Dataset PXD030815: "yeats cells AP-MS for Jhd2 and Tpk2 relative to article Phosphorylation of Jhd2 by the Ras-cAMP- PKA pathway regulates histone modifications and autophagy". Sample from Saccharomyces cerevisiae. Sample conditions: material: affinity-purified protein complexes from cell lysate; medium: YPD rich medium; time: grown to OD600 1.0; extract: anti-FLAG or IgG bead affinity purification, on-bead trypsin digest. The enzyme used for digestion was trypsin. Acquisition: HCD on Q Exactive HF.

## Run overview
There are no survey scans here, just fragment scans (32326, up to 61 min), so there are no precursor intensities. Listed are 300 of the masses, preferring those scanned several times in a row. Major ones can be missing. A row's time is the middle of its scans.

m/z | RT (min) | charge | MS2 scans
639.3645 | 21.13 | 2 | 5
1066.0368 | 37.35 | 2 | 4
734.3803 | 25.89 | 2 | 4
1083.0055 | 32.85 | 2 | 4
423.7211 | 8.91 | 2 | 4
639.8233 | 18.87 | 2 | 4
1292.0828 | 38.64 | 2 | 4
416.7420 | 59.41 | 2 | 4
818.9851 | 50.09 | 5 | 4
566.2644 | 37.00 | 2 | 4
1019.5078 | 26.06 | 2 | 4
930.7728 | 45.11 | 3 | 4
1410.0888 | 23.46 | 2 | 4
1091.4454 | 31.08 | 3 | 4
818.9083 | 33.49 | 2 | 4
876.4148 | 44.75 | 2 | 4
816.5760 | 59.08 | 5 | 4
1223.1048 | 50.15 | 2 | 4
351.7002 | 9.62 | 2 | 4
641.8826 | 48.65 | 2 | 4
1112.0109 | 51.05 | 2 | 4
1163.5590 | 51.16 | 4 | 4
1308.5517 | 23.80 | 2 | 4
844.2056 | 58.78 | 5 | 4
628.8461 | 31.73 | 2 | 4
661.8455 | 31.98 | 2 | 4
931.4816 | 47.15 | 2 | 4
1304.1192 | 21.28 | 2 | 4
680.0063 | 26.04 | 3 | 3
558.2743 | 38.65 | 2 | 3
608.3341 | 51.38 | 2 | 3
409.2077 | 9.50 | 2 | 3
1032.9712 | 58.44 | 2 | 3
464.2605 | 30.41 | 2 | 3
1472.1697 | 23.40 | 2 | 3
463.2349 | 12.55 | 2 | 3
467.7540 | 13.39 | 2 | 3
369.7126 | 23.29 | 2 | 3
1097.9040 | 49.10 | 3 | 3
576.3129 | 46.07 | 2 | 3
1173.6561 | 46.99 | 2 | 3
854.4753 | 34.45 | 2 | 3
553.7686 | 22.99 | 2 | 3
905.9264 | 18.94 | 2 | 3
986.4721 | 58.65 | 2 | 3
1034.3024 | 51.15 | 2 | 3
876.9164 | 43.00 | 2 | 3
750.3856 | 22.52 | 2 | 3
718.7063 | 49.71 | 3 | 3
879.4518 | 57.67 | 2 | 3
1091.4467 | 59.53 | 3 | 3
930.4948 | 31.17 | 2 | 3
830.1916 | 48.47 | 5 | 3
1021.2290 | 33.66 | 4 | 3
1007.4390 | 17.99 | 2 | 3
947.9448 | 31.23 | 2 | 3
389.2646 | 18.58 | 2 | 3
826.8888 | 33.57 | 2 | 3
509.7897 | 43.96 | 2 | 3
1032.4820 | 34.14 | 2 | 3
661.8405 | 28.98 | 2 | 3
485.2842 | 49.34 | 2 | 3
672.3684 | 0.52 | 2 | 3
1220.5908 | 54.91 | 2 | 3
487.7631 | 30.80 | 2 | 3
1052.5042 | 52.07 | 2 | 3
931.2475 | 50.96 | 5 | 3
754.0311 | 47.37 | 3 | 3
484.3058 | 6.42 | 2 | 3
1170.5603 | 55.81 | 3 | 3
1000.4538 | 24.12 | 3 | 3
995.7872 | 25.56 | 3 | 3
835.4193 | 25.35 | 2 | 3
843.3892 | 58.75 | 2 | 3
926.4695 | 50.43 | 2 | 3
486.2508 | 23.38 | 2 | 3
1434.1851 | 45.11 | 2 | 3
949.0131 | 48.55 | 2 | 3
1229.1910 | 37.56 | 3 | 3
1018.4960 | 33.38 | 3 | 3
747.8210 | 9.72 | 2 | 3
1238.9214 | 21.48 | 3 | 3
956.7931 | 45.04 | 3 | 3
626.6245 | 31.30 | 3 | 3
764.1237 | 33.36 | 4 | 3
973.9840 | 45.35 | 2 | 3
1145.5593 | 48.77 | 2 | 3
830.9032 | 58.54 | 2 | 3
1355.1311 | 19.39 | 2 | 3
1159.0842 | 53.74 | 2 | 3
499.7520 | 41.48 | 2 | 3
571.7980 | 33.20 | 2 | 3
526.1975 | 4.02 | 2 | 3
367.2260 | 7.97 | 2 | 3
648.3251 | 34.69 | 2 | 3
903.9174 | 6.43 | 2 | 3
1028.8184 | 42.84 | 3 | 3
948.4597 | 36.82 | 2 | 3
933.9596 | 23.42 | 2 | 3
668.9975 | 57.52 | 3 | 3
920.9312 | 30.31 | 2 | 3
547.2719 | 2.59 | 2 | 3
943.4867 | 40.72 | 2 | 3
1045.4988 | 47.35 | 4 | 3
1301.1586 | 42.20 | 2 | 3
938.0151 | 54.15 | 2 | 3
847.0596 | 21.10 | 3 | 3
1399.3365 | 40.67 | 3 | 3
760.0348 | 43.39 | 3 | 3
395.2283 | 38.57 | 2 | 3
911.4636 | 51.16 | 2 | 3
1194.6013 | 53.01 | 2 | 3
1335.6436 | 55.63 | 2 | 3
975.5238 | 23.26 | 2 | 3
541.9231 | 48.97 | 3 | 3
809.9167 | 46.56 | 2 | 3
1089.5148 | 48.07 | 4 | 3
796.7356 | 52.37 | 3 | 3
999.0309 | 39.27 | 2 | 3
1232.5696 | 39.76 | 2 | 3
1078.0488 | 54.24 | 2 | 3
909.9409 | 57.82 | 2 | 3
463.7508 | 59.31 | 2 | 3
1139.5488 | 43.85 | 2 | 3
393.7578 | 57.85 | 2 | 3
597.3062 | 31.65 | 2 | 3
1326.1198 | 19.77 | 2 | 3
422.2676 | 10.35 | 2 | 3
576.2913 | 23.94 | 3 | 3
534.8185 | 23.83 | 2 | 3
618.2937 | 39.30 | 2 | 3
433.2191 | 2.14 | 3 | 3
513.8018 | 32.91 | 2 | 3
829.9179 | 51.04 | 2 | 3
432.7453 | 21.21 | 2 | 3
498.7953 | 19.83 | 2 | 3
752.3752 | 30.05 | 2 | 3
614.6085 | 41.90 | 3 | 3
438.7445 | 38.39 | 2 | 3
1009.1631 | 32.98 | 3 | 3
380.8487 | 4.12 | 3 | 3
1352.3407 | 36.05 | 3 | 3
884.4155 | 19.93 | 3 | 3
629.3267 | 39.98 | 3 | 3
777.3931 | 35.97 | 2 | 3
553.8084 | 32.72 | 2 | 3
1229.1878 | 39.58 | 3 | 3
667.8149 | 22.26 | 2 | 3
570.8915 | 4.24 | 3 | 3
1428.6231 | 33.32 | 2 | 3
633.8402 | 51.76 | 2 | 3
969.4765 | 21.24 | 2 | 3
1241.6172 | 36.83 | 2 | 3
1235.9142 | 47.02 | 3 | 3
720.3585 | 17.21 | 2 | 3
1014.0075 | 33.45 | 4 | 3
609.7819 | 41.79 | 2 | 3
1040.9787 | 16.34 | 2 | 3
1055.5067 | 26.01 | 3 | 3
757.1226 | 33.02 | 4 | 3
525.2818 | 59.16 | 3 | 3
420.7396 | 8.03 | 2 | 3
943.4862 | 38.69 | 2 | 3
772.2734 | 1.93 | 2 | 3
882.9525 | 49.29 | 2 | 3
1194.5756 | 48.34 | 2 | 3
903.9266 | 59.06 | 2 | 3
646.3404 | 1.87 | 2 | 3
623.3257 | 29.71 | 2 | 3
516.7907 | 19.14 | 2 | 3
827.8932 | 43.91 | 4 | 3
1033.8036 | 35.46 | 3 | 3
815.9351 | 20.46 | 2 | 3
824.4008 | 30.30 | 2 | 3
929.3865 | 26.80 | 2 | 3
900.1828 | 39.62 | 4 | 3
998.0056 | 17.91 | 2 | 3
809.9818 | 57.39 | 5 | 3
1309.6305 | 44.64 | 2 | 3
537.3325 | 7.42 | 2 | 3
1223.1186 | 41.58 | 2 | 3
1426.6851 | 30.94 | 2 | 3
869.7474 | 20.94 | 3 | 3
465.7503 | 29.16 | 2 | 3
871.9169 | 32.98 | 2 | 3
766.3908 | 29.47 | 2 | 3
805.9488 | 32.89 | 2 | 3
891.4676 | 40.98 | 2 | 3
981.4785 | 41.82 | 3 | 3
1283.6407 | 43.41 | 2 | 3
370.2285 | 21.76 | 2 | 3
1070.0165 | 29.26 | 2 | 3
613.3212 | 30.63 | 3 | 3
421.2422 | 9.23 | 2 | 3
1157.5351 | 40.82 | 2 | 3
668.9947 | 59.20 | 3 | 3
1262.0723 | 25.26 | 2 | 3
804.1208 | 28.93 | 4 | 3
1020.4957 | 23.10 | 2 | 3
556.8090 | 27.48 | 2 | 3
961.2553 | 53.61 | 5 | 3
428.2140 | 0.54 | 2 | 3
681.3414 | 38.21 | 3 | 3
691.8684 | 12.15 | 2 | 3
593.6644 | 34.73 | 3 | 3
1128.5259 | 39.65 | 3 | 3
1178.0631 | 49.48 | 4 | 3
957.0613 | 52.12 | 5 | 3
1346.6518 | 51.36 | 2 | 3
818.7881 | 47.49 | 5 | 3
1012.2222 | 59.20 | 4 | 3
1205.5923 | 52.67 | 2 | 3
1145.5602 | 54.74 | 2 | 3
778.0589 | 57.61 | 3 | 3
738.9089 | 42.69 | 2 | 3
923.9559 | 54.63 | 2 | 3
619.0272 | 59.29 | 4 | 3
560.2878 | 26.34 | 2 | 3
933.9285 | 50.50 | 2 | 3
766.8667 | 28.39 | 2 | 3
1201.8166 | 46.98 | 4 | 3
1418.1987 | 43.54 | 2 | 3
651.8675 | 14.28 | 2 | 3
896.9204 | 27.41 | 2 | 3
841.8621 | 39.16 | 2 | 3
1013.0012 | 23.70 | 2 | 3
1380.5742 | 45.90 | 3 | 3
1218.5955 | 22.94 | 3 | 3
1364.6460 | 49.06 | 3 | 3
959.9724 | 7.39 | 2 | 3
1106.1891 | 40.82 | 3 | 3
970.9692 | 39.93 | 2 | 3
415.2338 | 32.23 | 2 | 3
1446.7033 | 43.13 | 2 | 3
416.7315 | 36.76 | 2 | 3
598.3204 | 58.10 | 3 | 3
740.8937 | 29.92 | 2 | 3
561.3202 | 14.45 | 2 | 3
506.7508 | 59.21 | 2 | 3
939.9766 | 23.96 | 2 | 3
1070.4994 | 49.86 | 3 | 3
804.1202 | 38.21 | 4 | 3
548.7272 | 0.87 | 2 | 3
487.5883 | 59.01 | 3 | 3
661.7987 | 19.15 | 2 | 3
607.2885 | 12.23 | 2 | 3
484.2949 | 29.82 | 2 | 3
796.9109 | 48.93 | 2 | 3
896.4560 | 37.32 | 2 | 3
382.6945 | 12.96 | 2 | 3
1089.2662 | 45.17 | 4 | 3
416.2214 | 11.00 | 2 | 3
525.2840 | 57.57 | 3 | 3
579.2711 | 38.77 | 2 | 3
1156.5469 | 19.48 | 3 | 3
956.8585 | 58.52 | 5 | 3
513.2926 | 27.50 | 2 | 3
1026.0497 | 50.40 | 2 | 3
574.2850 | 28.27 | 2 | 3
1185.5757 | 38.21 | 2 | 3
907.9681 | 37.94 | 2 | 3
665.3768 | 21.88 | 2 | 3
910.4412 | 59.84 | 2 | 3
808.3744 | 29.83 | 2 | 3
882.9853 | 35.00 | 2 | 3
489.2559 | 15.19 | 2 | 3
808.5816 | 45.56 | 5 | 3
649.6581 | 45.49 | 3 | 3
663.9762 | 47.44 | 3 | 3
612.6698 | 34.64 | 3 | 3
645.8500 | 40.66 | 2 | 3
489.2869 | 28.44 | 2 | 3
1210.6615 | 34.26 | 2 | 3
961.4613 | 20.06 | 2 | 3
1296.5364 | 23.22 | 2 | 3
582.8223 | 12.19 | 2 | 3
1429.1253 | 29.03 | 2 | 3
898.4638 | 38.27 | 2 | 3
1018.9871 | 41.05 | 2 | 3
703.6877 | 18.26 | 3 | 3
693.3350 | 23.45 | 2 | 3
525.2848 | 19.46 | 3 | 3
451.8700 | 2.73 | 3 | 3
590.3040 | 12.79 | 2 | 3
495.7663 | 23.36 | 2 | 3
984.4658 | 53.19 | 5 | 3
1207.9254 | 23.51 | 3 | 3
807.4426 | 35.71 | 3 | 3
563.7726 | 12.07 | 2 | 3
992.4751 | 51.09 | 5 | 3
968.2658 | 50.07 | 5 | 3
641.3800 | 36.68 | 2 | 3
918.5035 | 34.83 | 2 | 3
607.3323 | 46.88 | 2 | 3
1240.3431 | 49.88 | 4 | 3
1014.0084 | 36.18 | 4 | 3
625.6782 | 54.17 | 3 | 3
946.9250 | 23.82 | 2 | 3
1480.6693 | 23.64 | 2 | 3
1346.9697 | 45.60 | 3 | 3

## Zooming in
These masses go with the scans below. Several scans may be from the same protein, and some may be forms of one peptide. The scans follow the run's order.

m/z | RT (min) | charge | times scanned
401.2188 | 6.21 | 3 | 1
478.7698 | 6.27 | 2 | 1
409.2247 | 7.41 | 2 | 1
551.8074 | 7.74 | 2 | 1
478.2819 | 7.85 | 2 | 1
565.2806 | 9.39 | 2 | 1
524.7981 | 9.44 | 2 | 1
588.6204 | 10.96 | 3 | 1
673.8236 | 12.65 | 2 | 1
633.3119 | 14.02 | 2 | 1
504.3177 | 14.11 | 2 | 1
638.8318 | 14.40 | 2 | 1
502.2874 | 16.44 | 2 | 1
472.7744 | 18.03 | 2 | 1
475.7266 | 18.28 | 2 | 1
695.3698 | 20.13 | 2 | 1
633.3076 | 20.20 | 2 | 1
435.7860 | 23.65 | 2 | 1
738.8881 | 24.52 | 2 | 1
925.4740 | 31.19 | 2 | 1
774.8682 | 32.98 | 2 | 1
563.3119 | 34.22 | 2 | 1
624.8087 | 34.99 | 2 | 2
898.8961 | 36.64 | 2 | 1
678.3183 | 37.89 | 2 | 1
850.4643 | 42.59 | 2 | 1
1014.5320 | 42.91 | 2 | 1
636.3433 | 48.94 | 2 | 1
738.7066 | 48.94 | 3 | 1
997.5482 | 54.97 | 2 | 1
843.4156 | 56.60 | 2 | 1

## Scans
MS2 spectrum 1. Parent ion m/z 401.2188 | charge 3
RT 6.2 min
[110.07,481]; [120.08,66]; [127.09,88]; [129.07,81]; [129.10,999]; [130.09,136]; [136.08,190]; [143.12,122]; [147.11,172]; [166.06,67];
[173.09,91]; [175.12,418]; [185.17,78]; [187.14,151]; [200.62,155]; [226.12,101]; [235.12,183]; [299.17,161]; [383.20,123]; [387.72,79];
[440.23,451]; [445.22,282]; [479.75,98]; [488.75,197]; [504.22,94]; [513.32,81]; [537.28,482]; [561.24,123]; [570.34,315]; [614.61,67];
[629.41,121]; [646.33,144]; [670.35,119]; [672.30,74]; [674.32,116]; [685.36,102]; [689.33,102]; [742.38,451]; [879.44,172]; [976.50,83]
Ions assigned:
175.12	y1
200.62	y3++
513.32	y4
570.34	y5
685.36	y6
742.38	y7
879.44	y8
440.23	y8++
976.50	y9
488.75	y9++
537.28	y10++
689.33	b7
383.20	y3-NH3
479.75	y9-H2O++
672.30	b7-NH3
226.12	PQ internal
235.12	PH internal
504.22	PPHGD internal
561.24	PPHGDG internal
110.07	immonium H
Proposed sequence: KPPHGDGLPQR [secure]
From: Aconitate hydratase, mitochondrial (ACO1, P19414)

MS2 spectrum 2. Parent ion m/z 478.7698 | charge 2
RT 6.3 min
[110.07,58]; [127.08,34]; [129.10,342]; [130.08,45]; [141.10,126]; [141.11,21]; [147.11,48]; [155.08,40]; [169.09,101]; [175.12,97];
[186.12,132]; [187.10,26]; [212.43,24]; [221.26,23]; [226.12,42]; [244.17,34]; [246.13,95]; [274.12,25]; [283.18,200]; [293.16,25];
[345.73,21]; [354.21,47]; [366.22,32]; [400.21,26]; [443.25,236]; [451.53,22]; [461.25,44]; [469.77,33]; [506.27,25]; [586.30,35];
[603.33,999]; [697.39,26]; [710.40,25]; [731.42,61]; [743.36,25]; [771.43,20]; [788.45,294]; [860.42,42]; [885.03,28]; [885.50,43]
Ions assigned:
506.27	y4
603.33	y5
731.42	y6
366.22	y6++
788.45	y7
885.50	y8
443.25	y8++
226.12	b3
354.21	b4
586.30	y5-NH3
469.77	parent-H2O++
283.18	PGK internal
Proposed sequence: APGKPVTMR [secure]
From: Aconitate hydratase, mitochondrial (ACO1, P19414)

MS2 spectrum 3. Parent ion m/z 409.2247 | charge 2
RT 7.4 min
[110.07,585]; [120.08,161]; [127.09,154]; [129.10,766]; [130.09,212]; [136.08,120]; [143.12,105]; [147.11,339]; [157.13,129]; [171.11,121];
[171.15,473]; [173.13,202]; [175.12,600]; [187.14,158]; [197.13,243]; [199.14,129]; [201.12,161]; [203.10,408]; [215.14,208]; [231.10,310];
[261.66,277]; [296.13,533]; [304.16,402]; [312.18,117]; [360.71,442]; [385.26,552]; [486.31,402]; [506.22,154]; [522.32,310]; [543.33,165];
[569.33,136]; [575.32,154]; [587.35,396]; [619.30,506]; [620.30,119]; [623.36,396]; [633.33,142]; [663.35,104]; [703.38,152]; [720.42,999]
Ions assigned:
175.12	y1
486.31	y4
587.35	y5
231.10	b2
203.10	a2
Proposed sequence: TETPTLR [probable]
From: Pyruvate dehydrogenase E1 component subunit alpha, mitochondrial (PDA1, P16387)

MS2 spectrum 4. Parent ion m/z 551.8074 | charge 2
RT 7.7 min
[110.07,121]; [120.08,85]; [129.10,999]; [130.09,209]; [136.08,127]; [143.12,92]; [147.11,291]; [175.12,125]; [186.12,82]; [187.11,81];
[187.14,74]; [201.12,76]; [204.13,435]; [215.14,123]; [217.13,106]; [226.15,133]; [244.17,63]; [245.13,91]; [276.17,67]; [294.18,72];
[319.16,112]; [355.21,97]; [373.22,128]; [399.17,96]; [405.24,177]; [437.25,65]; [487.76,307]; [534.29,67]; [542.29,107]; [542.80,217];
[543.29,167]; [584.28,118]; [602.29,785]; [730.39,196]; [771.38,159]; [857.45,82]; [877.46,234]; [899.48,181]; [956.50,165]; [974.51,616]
Ions assigned:
147.11	y1
204.13	y2
319.16	y3
602.29	y5
730.39	y6
877.46	y7
974.51	y8
487.76	y8++
226.15	b2
373.22	b3
899.48	b7
956.50	b8
129.10	y1-H2O
130.09	y1-NH3
186.12	y2-H2O
187.11	y2-NH3
584.28	y5-H2O
355.21	b3-H2O
542.80	parent-H2O++
543.29	parent-NH3++
217.13	PF-CO internal
245.13	PF internal
276.17	FK internal
399.17	PWD internal
771.38	PFKPWD internal
120.08	immonium F
Proposed sequence: KPFKPWDGK [secure]
From: Aconitate hydratase, mitochondrial (ACO1, P19414)

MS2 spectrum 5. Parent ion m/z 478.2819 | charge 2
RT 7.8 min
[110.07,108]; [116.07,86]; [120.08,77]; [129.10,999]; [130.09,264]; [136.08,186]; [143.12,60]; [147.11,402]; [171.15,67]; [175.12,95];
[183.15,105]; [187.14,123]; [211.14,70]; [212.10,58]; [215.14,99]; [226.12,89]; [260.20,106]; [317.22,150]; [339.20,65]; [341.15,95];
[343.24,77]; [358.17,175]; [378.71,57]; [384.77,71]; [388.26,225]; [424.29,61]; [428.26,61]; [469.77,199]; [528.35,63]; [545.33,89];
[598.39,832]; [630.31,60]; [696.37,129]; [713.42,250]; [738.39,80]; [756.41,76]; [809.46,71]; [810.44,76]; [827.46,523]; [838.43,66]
Ions assigned:
147.11	y1
260.20	y2
317.22	y3
388.26	y4
598.39	y6
713.42	y7
827.46	y8
358.17	b3
696.37	b7
809.46	b8
129.10	y1-H2O
130.09	y1-NH3
810.44	y8-NH3
226.12	b2-NH3
341.15	b3-NH3
469.77	parent-NH3++
183.15	PI-CO internal
211.14	PI internal
339.20	PIAG internal
Proposed sequence: KNDPIAGLK [secure]
From: Pyruvate dehydrogenase E1 component subunit alpha, mitochondrial (PDA1, P16387)

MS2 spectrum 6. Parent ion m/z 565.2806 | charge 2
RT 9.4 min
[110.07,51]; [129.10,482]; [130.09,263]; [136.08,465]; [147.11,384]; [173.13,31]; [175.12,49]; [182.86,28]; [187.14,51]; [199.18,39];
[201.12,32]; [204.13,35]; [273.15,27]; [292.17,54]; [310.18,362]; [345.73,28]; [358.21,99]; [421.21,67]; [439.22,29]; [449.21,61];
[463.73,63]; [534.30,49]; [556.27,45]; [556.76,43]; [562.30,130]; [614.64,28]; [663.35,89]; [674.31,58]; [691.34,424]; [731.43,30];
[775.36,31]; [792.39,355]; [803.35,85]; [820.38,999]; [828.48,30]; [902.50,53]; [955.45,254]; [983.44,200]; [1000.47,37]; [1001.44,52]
Ions assigned:
147.11	y1
310.18	y2
439.22	y3
449.21	b3
562.30	b4
691.34	b5
820.38	b6
983.44	b7
129.10	y1-H2O
130.09	y1-NH3
292.17	y2-H2O
421.21	y3-H2O
674.31	b5-NH3
803.35	b6-NH3
534.30	a4
663.35	a5
792.39	a6
955.45	a7
556.27	parent-H2O++
556.76	parent-NH3++
136.08	immonium Y
Proposed sequence: REYLEEYK [secure]
From: Large ribosomal subunit protein uL10 (RPP0, P05317)

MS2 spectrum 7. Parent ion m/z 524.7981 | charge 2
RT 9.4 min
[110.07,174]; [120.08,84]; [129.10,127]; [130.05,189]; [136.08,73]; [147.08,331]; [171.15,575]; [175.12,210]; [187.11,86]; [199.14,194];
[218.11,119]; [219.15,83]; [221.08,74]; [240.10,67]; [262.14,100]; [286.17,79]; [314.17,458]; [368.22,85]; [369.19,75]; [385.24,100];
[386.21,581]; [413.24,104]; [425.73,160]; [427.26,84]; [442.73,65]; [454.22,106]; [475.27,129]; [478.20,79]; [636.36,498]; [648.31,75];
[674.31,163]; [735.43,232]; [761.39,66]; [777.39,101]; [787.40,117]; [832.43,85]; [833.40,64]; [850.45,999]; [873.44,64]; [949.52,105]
Ions assigned:
175.12	y1
386.21	y3
262.14	y4++
636.36	y5
735.43	y6
368.22	y6++
850.45	y7
425.73	y7++
949.52	y8
475.27	y8++
199.14	b2
314.17	b3
413.24	b4
369.19	y3-NH3
171.15	a2
286.17	a3
385.24	a4
427.26	VDVL internal
110.07	immonium H
Proposed sequence: VVDVLHPNR [secure]
From: Small ribosomal subunit protein eS24A (RPS24A, P0CX31)

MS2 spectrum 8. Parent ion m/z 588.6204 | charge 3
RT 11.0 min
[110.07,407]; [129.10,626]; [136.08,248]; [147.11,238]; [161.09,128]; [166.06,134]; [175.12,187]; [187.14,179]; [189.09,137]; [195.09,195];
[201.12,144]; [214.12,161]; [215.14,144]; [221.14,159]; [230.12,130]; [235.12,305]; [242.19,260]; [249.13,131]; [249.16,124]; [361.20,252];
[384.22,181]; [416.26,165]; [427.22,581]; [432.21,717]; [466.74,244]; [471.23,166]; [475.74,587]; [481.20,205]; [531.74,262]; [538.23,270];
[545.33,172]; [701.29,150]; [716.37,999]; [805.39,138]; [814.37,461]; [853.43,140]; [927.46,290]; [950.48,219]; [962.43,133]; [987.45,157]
Ions assigned:
175.12	y1
416.26	y3
716.37	y6
853.43	y7
427.22	y7++
950.48	y8
475.74	y8++
471.23	b4
814.37	b7
466.74	y8-H2O++
249.16	a2
195.09	GH internal
235.12	PH internal
481.20	HLDD internal
110.07	immonium H
136.08	immonium Y
Proposed sequence: LYGHLDDPHGQDIQR [probable]
From: Aconitate hydratase, mitochondrial (ACO1, P19414)

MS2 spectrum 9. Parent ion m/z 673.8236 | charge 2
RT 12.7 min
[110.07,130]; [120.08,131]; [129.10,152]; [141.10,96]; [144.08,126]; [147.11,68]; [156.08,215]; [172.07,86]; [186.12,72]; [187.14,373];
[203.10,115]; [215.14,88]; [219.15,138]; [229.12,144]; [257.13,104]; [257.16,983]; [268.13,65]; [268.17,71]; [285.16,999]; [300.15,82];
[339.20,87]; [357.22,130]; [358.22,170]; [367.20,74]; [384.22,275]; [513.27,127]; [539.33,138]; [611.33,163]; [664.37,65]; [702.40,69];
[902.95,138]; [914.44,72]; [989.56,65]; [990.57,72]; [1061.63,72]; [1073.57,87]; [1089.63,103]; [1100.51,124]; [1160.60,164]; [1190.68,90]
Ions assigned:
147.11	y1
611.33	y5
914.44	y8
1100.51	y10
129.10	y1-H2O
219.15	a2
110.07	immonium H
120.08	immonium F
Proposed sequence: VFDATSDPVMHK [favoured]
From: 26S proteasome regulatory subunit RPN1 (RPN1, P38764), if the peptide is right

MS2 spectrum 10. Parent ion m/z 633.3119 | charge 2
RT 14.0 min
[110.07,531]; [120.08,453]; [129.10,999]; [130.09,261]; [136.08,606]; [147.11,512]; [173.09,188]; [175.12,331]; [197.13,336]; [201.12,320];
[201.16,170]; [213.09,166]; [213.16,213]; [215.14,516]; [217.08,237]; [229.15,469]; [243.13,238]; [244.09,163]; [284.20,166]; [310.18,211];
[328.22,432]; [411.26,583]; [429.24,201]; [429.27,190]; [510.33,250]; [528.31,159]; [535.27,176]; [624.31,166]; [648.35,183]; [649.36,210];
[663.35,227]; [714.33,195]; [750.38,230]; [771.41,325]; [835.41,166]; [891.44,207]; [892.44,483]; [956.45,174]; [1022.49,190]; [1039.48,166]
Ions assigned:
147.11	y1
310.18	y2
771.41	y6
243.13	b2
956.45	b8
129.10	y1-H2O
130.09	y1-NH3
891.44	y7-NH3
215.14	a2
624.31	parent-H2O++
110.07	immonium H
120.08	immonium F
136.08	immonium Y
Proposed sequence: LEDHSFINYK [favoured]
From: Aconitate hydratase, mitochondrial (ACO1, P19414), if the peptide is right

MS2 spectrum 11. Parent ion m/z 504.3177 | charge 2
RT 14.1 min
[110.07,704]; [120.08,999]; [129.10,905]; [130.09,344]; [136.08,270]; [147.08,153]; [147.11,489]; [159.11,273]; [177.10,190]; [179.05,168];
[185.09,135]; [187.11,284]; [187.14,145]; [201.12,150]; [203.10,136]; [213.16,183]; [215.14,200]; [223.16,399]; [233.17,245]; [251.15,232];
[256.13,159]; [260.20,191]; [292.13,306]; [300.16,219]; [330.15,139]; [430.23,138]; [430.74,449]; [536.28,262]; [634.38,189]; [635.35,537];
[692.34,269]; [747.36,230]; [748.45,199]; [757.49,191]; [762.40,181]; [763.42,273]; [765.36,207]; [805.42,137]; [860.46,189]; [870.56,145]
Ions assigned:
147.11	y1
260.20	y2
870.56	y8
251.15	b2
536.28	b5
635.35	b6
129.10	y1-H2O
130.09	y1-NH3
223.16	a2
300.16	IEG internal
110.07	immonium H
Proposed sequence: HIEGVVILK [secure]
From: 26S proteasome regulatory subunit RPN1 (RPN1, P38764)

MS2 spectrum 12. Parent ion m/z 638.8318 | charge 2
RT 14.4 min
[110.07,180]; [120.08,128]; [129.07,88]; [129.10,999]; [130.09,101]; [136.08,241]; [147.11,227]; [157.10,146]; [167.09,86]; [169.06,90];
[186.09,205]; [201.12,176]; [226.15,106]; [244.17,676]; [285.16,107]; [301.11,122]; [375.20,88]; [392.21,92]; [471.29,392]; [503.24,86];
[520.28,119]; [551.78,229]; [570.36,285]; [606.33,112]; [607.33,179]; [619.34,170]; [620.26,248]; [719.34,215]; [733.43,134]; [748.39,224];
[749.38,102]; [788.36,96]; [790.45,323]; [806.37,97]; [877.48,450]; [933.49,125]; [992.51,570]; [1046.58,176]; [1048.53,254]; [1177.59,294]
Ions assigned:
147.11	y1
244.17	y2
471.29	y5
570.36	y6
790.45	y8
877.48	y9
992.51	y10
1177.59	y12
157.10	b2
285.16	b3
806.37	b8
130.09	y1-NH3
226.15	y2-H2O
551.78	y11-H2O++
788.36	b8-H2O
129.10	a2
186.09	GQ internal
301.11	GQD internal
136.08	immonium Y
Proposed sequence: VGQDSGYVGGLPK [secure]
From: Nucleosome assembly protein (NAP1, P25293)

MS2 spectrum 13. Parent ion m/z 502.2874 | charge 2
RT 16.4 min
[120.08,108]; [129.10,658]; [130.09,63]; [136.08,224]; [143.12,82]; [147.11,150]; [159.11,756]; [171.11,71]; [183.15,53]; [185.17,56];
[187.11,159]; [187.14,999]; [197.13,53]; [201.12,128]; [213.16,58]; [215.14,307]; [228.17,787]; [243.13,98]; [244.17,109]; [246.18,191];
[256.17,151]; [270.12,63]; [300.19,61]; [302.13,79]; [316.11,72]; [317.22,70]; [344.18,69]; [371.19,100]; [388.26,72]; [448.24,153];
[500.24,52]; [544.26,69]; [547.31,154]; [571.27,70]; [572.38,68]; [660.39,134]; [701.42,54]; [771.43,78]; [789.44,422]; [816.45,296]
Ions assigned:
147.11	y1
246.18	y2
448.24	y4
547.31	y5
660.39	y6
789.44	y7
215.14	b2
344.18	b3
129.10	y1-H2O
130.09	y1-NH3
228.17	y2-H2O
771.43	y7-H2O
197.13	b2-H2O
187.14	a2
300.19	IVS internal
302.13	VSD internal
Proposed sequence: TIEIVSDVK [secure]
From: Large ribosomal subunit protein uL10 (RPP0, P05317)

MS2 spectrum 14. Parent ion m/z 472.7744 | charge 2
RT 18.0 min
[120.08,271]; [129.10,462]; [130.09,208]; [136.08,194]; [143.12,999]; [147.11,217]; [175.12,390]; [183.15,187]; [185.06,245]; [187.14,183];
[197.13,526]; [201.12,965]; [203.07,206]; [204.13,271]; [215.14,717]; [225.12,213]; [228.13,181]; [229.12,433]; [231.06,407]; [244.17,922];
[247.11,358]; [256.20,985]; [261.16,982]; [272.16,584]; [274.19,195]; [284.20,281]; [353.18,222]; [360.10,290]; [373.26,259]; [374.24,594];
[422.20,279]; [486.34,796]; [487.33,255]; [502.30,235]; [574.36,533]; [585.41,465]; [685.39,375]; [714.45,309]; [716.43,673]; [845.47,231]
Ions assigned:
175.12	y1
274.19	y2
502.30	y4
716.43	y6
845.47	y7
229.12	b2
201.12	a2
Proposed sequence: VETLDIVR [secure]
From: Aconitate hydratase, mitochondrial (ACO1, P19414)

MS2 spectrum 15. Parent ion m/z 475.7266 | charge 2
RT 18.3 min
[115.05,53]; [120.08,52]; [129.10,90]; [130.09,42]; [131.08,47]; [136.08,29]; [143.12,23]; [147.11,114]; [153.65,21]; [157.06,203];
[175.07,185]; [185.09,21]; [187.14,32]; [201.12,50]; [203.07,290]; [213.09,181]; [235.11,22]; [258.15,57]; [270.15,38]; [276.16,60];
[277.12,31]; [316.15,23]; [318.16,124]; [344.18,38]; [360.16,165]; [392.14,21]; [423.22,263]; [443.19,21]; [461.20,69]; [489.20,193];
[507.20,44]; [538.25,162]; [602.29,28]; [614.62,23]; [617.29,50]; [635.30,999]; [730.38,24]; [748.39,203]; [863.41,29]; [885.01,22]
Ions assigned:
147.11	y1
276.16	y2
423.22	y3
538.25	y4
635.30	y5
318.16	y5++
748.39	y6
863.41	y7
203.07	b2
316.15	b3
129.10	y1-H2O
130.09	y1-NH3
258.15	y2-H2O
617.29	y5-H2O
730.38	y6-H2O
175.07	a2
185.09	PD-CO internal
213.09	PD internal
277.12	FE internal
360.16	PDF internal
392.14	DFE internal
489.20	PDFE internal
120.08	immonium F
Proposed sequence: SDLPDFEK [secure]
From: Large ribosomal subunit protein uL10 (RPP0, P05317)

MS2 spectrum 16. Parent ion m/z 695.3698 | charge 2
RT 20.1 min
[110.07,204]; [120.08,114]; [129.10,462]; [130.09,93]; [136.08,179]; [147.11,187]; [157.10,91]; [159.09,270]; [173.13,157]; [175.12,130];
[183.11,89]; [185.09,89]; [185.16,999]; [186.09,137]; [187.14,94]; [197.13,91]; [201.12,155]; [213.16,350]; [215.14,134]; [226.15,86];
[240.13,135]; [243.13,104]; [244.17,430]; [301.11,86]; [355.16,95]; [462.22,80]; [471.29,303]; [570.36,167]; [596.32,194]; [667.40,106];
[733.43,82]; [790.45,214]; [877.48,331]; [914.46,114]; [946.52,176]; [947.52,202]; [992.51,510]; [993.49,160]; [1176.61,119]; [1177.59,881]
Against scan 12, this peptide measures about 113.08 Da heavier. Shared peaks include scan 12's y1, y2, y5, y6, y8, y9, y10 and y12.
Ions assigned:
147.11	y1
244.17	y2
471.29	y5
570.36	y6
733.43	y7
790.45	y8
877.48	y9
992.51	y10
1177.59	y12
213.16	b2
129.10	y1-H2O
130.09	y1-NH3
226.15	y2-H2O
185.16	a2
157.10	VG internal
186.09	GQ internal
301.11	GQD internal
136.08	immonium Y
Proposed sequence: LVGQDSGYVGGLPK [secure]
From: Nucleosome assembly protein (NAP1, P25293)

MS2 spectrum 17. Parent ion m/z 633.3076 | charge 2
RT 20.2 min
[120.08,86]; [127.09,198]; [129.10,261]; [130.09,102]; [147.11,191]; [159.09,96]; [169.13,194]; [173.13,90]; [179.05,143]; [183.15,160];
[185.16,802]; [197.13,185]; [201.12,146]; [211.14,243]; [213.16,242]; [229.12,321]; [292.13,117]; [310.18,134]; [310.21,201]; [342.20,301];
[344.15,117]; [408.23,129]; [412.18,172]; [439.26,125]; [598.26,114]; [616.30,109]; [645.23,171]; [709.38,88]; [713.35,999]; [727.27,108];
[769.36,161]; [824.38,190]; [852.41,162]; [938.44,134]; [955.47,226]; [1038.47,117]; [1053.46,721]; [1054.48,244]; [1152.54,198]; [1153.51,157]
Ions assigned:
147.11	y1
310.18	y2
938.44	y7
1053.46	y8
1152.54	y9
213.16	b2
129.10	y1-H2O
130.09	y1-NH3
185.16	a2
159.09	immonium W
Proposed sequence: IVDNDNWVYK [probable]
From: 26S proteasome regulatory subunit RPN1 (RPN1, P38764)

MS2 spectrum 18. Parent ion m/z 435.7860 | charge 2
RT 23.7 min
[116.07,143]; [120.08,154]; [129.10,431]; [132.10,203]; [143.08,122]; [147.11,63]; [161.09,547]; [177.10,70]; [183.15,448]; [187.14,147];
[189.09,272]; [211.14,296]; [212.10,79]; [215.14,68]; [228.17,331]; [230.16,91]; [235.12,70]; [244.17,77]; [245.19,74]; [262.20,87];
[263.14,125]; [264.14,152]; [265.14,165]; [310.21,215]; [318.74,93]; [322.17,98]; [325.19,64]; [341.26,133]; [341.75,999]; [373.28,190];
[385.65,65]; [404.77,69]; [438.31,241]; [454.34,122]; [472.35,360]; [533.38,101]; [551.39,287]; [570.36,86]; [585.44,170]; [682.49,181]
Ions assigned: nothing assigned
Proposed sequence: none found

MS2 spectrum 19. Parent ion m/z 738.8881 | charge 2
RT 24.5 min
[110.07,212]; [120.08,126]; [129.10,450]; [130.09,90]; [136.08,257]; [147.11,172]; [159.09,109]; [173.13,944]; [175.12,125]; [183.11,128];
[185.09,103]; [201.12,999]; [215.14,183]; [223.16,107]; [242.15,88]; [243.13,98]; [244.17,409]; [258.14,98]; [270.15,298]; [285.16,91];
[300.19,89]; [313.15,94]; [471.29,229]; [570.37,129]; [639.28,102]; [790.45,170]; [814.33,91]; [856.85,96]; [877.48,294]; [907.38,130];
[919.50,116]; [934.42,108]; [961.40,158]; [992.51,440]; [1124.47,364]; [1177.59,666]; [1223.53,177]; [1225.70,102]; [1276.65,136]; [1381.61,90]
Relative to scan 16, the neutral mass is about 87.04 Da heavier. The peaks in common include that scan's y1, y2, y5, y6, y8, y9, y10 and y12. Moved by the same mass: that scan's b2 to 300.19 (b3 here).
Ions assigned:
147.11	y1
244.17	y2
471.29	y5
570.37	y6
790.45	y8
877.48	y9
992.51	y10
1177.59	y12
1276.65	y13
201.12	b2
300.19	b3
129.10	y1-H2O
130.09	y1-NH3
183.11	b2-H2O
173.13	a2
285.16	VGQ internal
136.08	immonium Y
Proposed sequence: SLVGQDSGYVGGLPK [secure]
From: Nucleosome assembly protein (NAP1, P25293)

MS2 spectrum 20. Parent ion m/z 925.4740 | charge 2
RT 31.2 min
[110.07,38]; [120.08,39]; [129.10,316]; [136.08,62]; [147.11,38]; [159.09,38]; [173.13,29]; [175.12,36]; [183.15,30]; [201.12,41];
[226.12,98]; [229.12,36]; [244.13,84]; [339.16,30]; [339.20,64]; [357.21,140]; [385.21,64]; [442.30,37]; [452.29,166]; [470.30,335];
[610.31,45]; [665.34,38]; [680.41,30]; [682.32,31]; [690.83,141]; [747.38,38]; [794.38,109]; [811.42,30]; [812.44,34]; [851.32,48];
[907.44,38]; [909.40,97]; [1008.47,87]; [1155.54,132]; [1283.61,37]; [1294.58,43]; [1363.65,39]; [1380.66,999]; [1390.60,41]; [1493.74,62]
Ions assigned:
175.12	y1
665.34	y5
794.38	y6
909.40	y7
1008.47	y8
1155.54	y9
1283.61	y10
1380.66	y11
690.83	y11++
1493.74	y12
747.38	y12++
811.42	y13++
229.12	b2
357.21	b3
470.30	b4
682.32	y11-NH3++
339.20	b3-H2O
452.29	b4-H2O
201.12	a2
442.30	a4
226.12	PQ internal
244.13	DK internal
120.08	immonium F
Proposed sequence: IDKLPQFVDENTFQR [secure]
From: 26S proteasome regulatory subunit RPN1 (RPN1, P38764)

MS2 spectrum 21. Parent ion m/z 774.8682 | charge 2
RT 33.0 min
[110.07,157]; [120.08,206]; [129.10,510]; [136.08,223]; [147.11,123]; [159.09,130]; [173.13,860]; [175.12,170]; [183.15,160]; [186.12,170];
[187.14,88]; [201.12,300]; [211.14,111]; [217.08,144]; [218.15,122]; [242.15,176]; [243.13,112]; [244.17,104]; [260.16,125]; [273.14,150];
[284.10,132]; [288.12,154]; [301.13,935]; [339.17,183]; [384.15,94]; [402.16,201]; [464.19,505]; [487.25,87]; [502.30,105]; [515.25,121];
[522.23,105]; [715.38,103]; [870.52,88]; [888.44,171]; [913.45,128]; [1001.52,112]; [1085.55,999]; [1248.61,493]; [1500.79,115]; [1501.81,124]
Ions assigned:
175.12	y1
502.30	y4
1085.55	y9
1248.61	y10
301.13	b2
464.19	b3
273.14	a2
243.13	EI internal
110.07	immonium H
136.08	immonium Y
Proposed sequence: YHYPEIEDLVDR [favoured]
From: Large ribosomal subunit protein uL10 (RPP0, P05317), if the peptide is right

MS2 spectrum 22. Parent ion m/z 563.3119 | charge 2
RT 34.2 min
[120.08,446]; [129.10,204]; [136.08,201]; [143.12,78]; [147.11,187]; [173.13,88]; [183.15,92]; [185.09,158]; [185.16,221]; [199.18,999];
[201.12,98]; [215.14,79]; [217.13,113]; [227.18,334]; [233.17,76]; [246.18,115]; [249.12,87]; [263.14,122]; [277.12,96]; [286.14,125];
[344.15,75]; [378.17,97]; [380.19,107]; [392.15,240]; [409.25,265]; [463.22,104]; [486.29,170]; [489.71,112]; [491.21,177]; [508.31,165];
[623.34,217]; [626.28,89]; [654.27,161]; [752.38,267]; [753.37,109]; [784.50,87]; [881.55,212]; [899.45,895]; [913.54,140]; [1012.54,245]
Ions assigned:
147.11	y1
246.18	y2
409.25	y3
508.31	y4
623.34	y5
752.38	y6
899.45	y7
1012.54	y8
227.18	b2
129.10	y1-H2O
199.18	a2
249.12	FE-CO internal
263.14	VY internal
277.12	FE internal
344.15	EDV internal
378.17	DVY internal
392.15	FED internal
491.21	FEDV internal
120.08	immonium F
136.08	immonium Y
Proposed sequence: ILFEDVYVK [secure]
From: Pyruvate dehydrogenase E1 component subunit alpha, mitochondrial (PDA1, P16387)

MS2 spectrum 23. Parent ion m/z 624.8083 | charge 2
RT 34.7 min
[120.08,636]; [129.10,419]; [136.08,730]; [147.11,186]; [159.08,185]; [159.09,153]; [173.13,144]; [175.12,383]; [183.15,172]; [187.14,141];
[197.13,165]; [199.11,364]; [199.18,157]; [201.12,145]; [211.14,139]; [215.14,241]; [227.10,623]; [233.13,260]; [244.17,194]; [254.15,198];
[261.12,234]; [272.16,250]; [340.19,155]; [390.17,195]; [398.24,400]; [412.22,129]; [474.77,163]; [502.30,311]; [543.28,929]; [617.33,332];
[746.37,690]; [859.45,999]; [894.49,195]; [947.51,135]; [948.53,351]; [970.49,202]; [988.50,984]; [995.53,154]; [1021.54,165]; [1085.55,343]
Ions assigned:
175.12	y1
502.30	y4
617.33	y5
746.37	y6
859.45	y7
988.50	y8
1085.55	y9
543.28	y9++
261.12	b2
390.17	b3
970.49	y8-H2O
233.13	a2
199.11	PE-CO internal
227.10	PE internal
340.19	PEI internal
136.08	immonium Y
Proposed sequence: YPEIEDLVDR [secure]
From: Large ribosomal subunit protein uL10 (RPP0, P05317)

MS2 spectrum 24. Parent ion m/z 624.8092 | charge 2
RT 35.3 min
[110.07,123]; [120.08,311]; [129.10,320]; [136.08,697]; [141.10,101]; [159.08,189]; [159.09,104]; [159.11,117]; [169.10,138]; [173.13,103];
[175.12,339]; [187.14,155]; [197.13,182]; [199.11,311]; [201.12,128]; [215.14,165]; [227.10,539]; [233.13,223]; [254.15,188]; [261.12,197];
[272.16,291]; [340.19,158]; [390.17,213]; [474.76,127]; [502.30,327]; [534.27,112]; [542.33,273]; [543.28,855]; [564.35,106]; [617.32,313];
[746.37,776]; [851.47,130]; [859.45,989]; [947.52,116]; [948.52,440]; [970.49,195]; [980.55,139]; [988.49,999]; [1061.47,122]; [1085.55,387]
Same precursor as scan 23. The peaks in common include that scan's y1, y4, y5, y6, y7, y8, y9 and y9++.
Ions assigned:
175.12	y1
502.30	y4
617.32	y5
746.37	y6
859.45	y7
988.49	y8
1085.55	y9
543.28	y9++
261.12	b2
390.17	b3
970.49	y8-H2O
534.27	y9-H2O++
233.13	a2
199.11	PE-CO internal
227.10	PE internal
340.19	PEI internal
136.08	immonium Y
Proposed sequence: YPEIEDLVDR [secure]
From: Large ribosomal subunit protein uL10 (RPP0, P05317)

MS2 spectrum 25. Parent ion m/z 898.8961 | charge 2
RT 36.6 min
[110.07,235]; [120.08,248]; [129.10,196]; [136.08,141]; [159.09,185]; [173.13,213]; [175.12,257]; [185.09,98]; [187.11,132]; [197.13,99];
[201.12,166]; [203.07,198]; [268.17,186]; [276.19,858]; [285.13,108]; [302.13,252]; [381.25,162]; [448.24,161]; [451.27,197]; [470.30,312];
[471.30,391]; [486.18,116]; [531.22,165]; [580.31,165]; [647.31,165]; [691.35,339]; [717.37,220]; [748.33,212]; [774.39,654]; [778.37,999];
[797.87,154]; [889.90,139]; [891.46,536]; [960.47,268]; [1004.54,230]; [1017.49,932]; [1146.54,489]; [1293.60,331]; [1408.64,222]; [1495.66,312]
Ions assigned:
175.12	y1
451.27	y3
580.31	y4
717.37	y5
774.39	y6
960.47	y7
1017.49	y8
1146.54	y9
1293.60	y10
647.31	y10++
1408.64	y11
1495.66	y12
748.33	y12++
797.87	y13++
203.07	b2
302.13	b3
486.18	b5-H2O
889.90	parent-H2O++
187.11	VS internal
110.07	immonium H
120.08	immonium F
136.08	immonium Y
159.09	immonium W
Proposed sequence: SDVSDFEGWGHEYIR [secure]
From: 26S proteasome regulatory subunit RPN1 (RPN1, P38764)

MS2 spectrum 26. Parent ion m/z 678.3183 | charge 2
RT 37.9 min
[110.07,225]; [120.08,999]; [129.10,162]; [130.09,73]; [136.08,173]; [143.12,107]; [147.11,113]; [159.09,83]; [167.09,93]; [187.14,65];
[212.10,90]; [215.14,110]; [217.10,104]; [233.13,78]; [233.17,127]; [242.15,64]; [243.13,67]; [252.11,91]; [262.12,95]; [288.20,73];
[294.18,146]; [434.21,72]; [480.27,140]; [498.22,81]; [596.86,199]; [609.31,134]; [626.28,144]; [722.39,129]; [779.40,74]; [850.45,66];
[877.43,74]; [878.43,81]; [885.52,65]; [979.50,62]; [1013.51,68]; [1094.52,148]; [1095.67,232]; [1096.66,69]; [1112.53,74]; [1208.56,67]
Ions assigned:
147.11	y1
294.18	y2
480.27	y3
609.31	y4
722.39	y5
850.45	y6
979.50	y7
1094.52	y8
1208.56	y9
262.12	b2
129.10	y1-H2O
130.09	y1-NH3
215.14	IE-CO internal
242.15	QI internal
243.13	IE internal
120.08	immonium F
159.09	immonium W
Proposed sequence: FNDEQIEWFK [secure]
From: Aconitate hydratase, mitochondrial (ACO1, P19414)

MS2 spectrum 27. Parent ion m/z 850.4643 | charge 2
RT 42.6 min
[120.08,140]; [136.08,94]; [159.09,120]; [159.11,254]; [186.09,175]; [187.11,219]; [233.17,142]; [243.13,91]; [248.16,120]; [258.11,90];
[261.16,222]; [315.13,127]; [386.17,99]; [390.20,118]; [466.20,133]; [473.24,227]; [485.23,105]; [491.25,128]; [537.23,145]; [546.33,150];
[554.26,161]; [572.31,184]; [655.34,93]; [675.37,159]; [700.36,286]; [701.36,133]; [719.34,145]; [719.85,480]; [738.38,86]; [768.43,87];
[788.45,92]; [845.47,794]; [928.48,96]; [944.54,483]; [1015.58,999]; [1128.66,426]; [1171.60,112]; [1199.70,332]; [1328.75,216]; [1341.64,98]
Ions assigned:
248.16	y2
546.33	y5
675.37	y6
788.45	y7
845.47	y8
944.54	y9
1015.58	y10
1128.66	y11
1199.70	y12
1328.75	y13
187.11	b2
554.26	b6-H2O
738.38	b8-H2O
159.11	a2
186.09	GQ internal
243.13	IE internal
258.11	QE internal
315.13	GQE internal
386.17	GQEA internal
Proposed sequence: SVGQEAIAVGIENAITK [secure]
From: Pyruvate dehydrogenase E1 component subunit alpha, mitochondrial (PDA1, P16387)

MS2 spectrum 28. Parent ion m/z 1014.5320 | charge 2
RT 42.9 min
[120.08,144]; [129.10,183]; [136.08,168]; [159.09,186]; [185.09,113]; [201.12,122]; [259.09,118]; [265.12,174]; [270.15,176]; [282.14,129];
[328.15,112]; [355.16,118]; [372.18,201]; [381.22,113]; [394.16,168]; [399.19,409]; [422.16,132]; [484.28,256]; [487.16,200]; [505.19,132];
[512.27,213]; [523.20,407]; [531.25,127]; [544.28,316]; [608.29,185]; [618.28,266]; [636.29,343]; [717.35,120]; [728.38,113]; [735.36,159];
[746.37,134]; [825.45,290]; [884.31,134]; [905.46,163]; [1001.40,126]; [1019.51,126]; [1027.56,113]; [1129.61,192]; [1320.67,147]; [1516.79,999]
Ions assigned:
1019.51	y9
1320.67	y12
1516.79	y14
270.15	b3
399.19	b4
512.27	b5
484.28	a5
328.15	PTE internal
Proposed sequence: APTEIPVSTISIEDLDATR [favoured]
From: RNA-binding protein SRO9 (SRO9, P25567), if the peptide is right

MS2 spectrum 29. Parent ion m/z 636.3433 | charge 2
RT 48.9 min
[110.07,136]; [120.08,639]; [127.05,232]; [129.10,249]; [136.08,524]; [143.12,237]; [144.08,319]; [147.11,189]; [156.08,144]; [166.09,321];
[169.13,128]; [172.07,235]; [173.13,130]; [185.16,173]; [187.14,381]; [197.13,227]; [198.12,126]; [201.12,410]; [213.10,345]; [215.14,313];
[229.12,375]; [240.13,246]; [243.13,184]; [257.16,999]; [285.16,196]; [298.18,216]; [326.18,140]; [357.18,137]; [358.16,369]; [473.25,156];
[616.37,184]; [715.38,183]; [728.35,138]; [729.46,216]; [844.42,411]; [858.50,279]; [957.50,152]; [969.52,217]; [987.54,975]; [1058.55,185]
Ions assigned:
147.11	y1
616.37	y5
729.46	y6
858.50	y7
987.54	y8
172.07	b1
285.16	b2
129.10	y1-H2O
969.52	y8-H2O
144.08	a1
257.16	a2
357.18	LEN internal
Proposed sequence: (cam)-NIEELENLLK [favoured]
From: Coatomer subunit epsilon (SEC28, P40509), if the peptide is right

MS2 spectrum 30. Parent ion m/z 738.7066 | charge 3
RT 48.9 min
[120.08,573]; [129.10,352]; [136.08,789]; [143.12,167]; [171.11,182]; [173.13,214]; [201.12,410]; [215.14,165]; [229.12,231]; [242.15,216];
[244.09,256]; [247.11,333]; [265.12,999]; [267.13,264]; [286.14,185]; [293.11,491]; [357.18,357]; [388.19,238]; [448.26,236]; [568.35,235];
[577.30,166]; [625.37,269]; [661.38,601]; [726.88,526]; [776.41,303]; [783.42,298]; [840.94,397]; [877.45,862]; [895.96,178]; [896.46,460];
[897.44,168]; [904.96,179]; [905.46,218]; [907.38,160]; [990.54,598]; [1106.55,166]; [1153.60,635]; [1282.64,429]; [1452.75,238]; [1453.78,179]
Ions assigned:
448.26	y4
661.38	y6
776.41	y7
877.45	y8
990.54	y9
1153.60	y10
577.30	y10++
1282.64	y11
1452.75	y13
726.88	y13++
783.42	y14++
840.94	y15++
904.96	y16++
293.11	b2
129.10	y1-H2O
895.96	y16-H2O++
896.46	y16-NH3++
388.19	b3-H2O
265.12	a2
143.12	IG-CO internal
171.11	IG internal
201.12	DI-CO internal
215.14	LT internal
229.12	DI internal
242.15	LQ internal
244.09	QD internal
286.14	DIG internal
357.18	LQD internal
120.08	immonium F
136.08	immonium Y
905.46	y16++ M+1
Proposed sequence: EYLQDIGLEYLTDGRPGFK [secure]
From: Nucleosome assembly protein (NAP1, P25293)

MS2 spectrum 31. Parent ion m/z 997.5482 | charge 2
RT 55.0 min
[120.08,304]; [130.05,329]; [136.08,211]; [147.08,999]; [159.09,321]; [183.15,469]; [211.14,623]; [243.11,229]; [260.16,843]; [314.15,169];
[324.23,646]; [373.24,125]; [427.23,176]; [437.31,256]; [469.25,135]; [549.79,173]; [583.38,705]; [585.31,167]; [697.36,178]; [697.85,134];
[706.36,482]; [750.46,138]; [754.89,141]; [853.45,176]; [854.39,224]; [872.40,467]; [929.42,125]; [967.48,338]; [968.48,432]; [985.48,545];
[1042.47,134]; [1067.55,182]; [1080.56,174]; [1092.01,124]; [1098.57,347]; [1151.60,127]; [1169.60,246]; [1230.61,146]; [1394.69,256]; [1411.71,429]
Ions assigned:
147.08	y1
260.16	y2
373.24	y3
583.38	y5
872.40	b8
985.48	b9
1098.57	b10
1169.60	b11
1411.71	b13
130.05	y1-NH3
854.39	b8-H2O
967.48	b9-H2O
1080.56	b10-H2O
1151.60	b11-H2O
1394.69	b13-NH3
183.15	PL-CO internal
211.14	PL internal
243.11	NQ internal
314.15	ANQ internal
324.23	PLL internal
427.23	LANQ internal
437.31	PLLL internal
Proposed sequence: IGTINEEDILANQPLLLQ [probable]
From: Nucleosome assembly protein (NAP1, P25293)

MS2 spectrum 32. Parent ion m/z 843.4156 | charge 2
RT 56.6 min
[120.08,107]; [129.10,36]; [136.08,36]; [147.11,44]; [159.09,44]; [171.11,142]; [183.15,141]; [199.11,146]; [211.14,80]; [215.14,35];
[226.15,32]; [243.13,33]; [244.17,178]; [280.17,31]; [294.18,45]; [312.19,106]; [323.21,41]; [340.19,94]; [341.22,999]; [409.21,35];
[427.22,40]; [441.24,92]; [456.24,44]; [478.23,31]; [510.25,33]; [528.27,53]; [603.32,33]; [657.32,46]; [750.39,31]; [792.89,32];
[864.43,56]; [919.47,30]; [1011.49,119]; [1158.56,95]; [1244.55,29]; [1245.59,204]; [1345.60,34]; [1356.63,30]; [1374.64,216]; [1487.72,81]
Ions assigned:
147.11	y1
244.17	y2
341.22	y3
456.24	y4
603.32	y5
750.39	y6
864.43	y7
1011.49	y8
1158.56	y9
1245.59	y10
1374.64	y11
1487.72	y12
792.89	y13++
199.11	b2
312.19	b3
441.24	b4
528.27	b5
1345.60	b11
129.10	y1-H2O
226.15	y2-H2O
323.21	y3-H2O
1356.63	y11-H2O
294.18	b3-H2O
510.25	b5-H2O
657.32	b6-H2O
171.11	a2
183.15	PI-CO internal
211.14	PI internal
215.14	IE-CO internal
243.13	IE internal
340.19	PIE internal
427.22	PIES internal
120.08	immonium F
Proposed sequence: TPIESFFNFFDPPK [secure]
From: Nucleosome assembly protein (NAP1, P25293)

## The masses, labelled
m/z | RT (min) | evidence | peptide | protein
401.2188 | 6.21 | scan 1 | KPPHGDGLPQR | ACO1
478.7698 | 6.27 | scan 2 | APGKPVTMR | ACO1
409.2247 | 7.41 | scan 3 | TETPTLR | PDA1
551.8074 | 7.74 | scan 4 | KPFKPWDGK | ACO1
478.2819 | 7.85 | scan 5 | KNDPIAGLK | PDA1
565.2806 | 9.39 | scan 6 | REYLEEYK | RPP0
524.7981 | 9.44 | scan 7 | VVDVLHPNR | RPS24A
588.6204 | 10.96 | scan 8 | LYGHLDDPHGQDIQR | ACO1
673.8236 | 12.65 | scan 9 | VFDATSDPVMHK (uncertain) | RPN1, if the peptide is right
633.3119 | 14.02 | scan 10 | LEDHSFINYK (uncertain) | ACO1, if the peptide is right
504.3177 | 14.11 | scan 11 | HIEGVVILK | RPN1
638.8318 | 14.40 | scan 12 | VGQDSGYVGGLPK | NAP1
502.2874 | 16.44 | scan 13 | TIEIVSDVK | RPP0
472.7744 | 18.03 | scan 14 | VETLDIVR | ACO1
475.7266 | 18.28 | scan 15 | SDLPDFEK | RPP0
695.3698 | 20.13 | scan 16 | LVGQDSGYVGGLPK | NAP1
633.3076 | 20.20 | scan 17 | IVDNDNWVYK | RPN1
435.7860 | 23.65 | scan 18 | no label | -
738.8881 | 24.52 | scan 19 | SLVGQDSGYVGGLPK | NAP1
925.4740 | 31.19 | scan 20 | IDKLPQFVDENTFQR | RPN1
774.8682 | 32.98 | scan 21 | YHYPEIEDLVDR (uncertain) | RPP0, if the peptide is right
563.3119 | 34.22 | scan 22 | ILFEDVYVK | PDA1
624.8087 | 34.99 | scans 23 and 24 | YPEIEDLVDR | RPP0
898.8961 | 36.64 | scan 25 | SDVSDFEGWGHEYIR | RPN1
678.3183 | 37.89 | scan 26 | FNDEQIEWFK | ACO1
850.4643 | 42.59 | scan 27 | SVGQEAIAVGIENAITK | PDA1
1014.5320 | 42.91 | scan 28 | APTEIPVSTISIEDLDATR (uncertain) | SRO9, if the peptide is right
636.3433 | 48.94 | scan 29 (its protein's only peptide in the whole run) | (cam)-NIEELENLLK (uncertain) | SEC28, if the peptide is right (rests on one peptide)
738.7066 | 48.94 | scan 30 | EYLQDIGLEYLTDGRPGFK | NAP1
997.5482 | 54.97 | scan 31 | IGTINEEDILANQPLLLQ | NAP1
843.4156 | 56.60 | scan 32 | TPIESFFNFFDPPK | NAP1

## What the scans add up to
- Scans 1, 2, 4, 8, 14 and 26: 6 peptides of Aconitate hydratase, mitochondrial (ACO1, P19414). These scans cover residues 45-52, 66-80, 522-532, 566-574, 730-738 and 755-764 of its 778 residues. Scan 10 may belong here too.
- Scans 3, 5, 22 and 27: 4 peptides of Pyruvate dehydrogenase E1 component subunit alpha, mitochondrial (PDA1, P16387). These scans cover residues 114-130, 333-341, 385-393 and 395-401 of its 420 residues.
- Scans 6, 13, 15, 23 and 24: 4 peptides of Large ribosomal subunit protein uL10 (RPP0, P05317). These scans cover residues 16-23, 68-75, 149-157 and 257-266 of its 312 residues. Scan 21 may belong here too.
- Scans 11, 17, 20 and 25: 4 peptides of 26S proteasome regulatory subunit RPN1 (RPN1, P38764). These scans cover residues 141-155, 230-244, 400-409 and 976-984 of its 993 residues. Scan 9 may belong here too.
- Scans 12, 16, 19, 30, 31 and 32: 6 peptides of Nucleosome assembly protein (NAP1, P25293). These scans cover residues 51-68, 76-90, 212-230 and 307-320 of its 417 residues.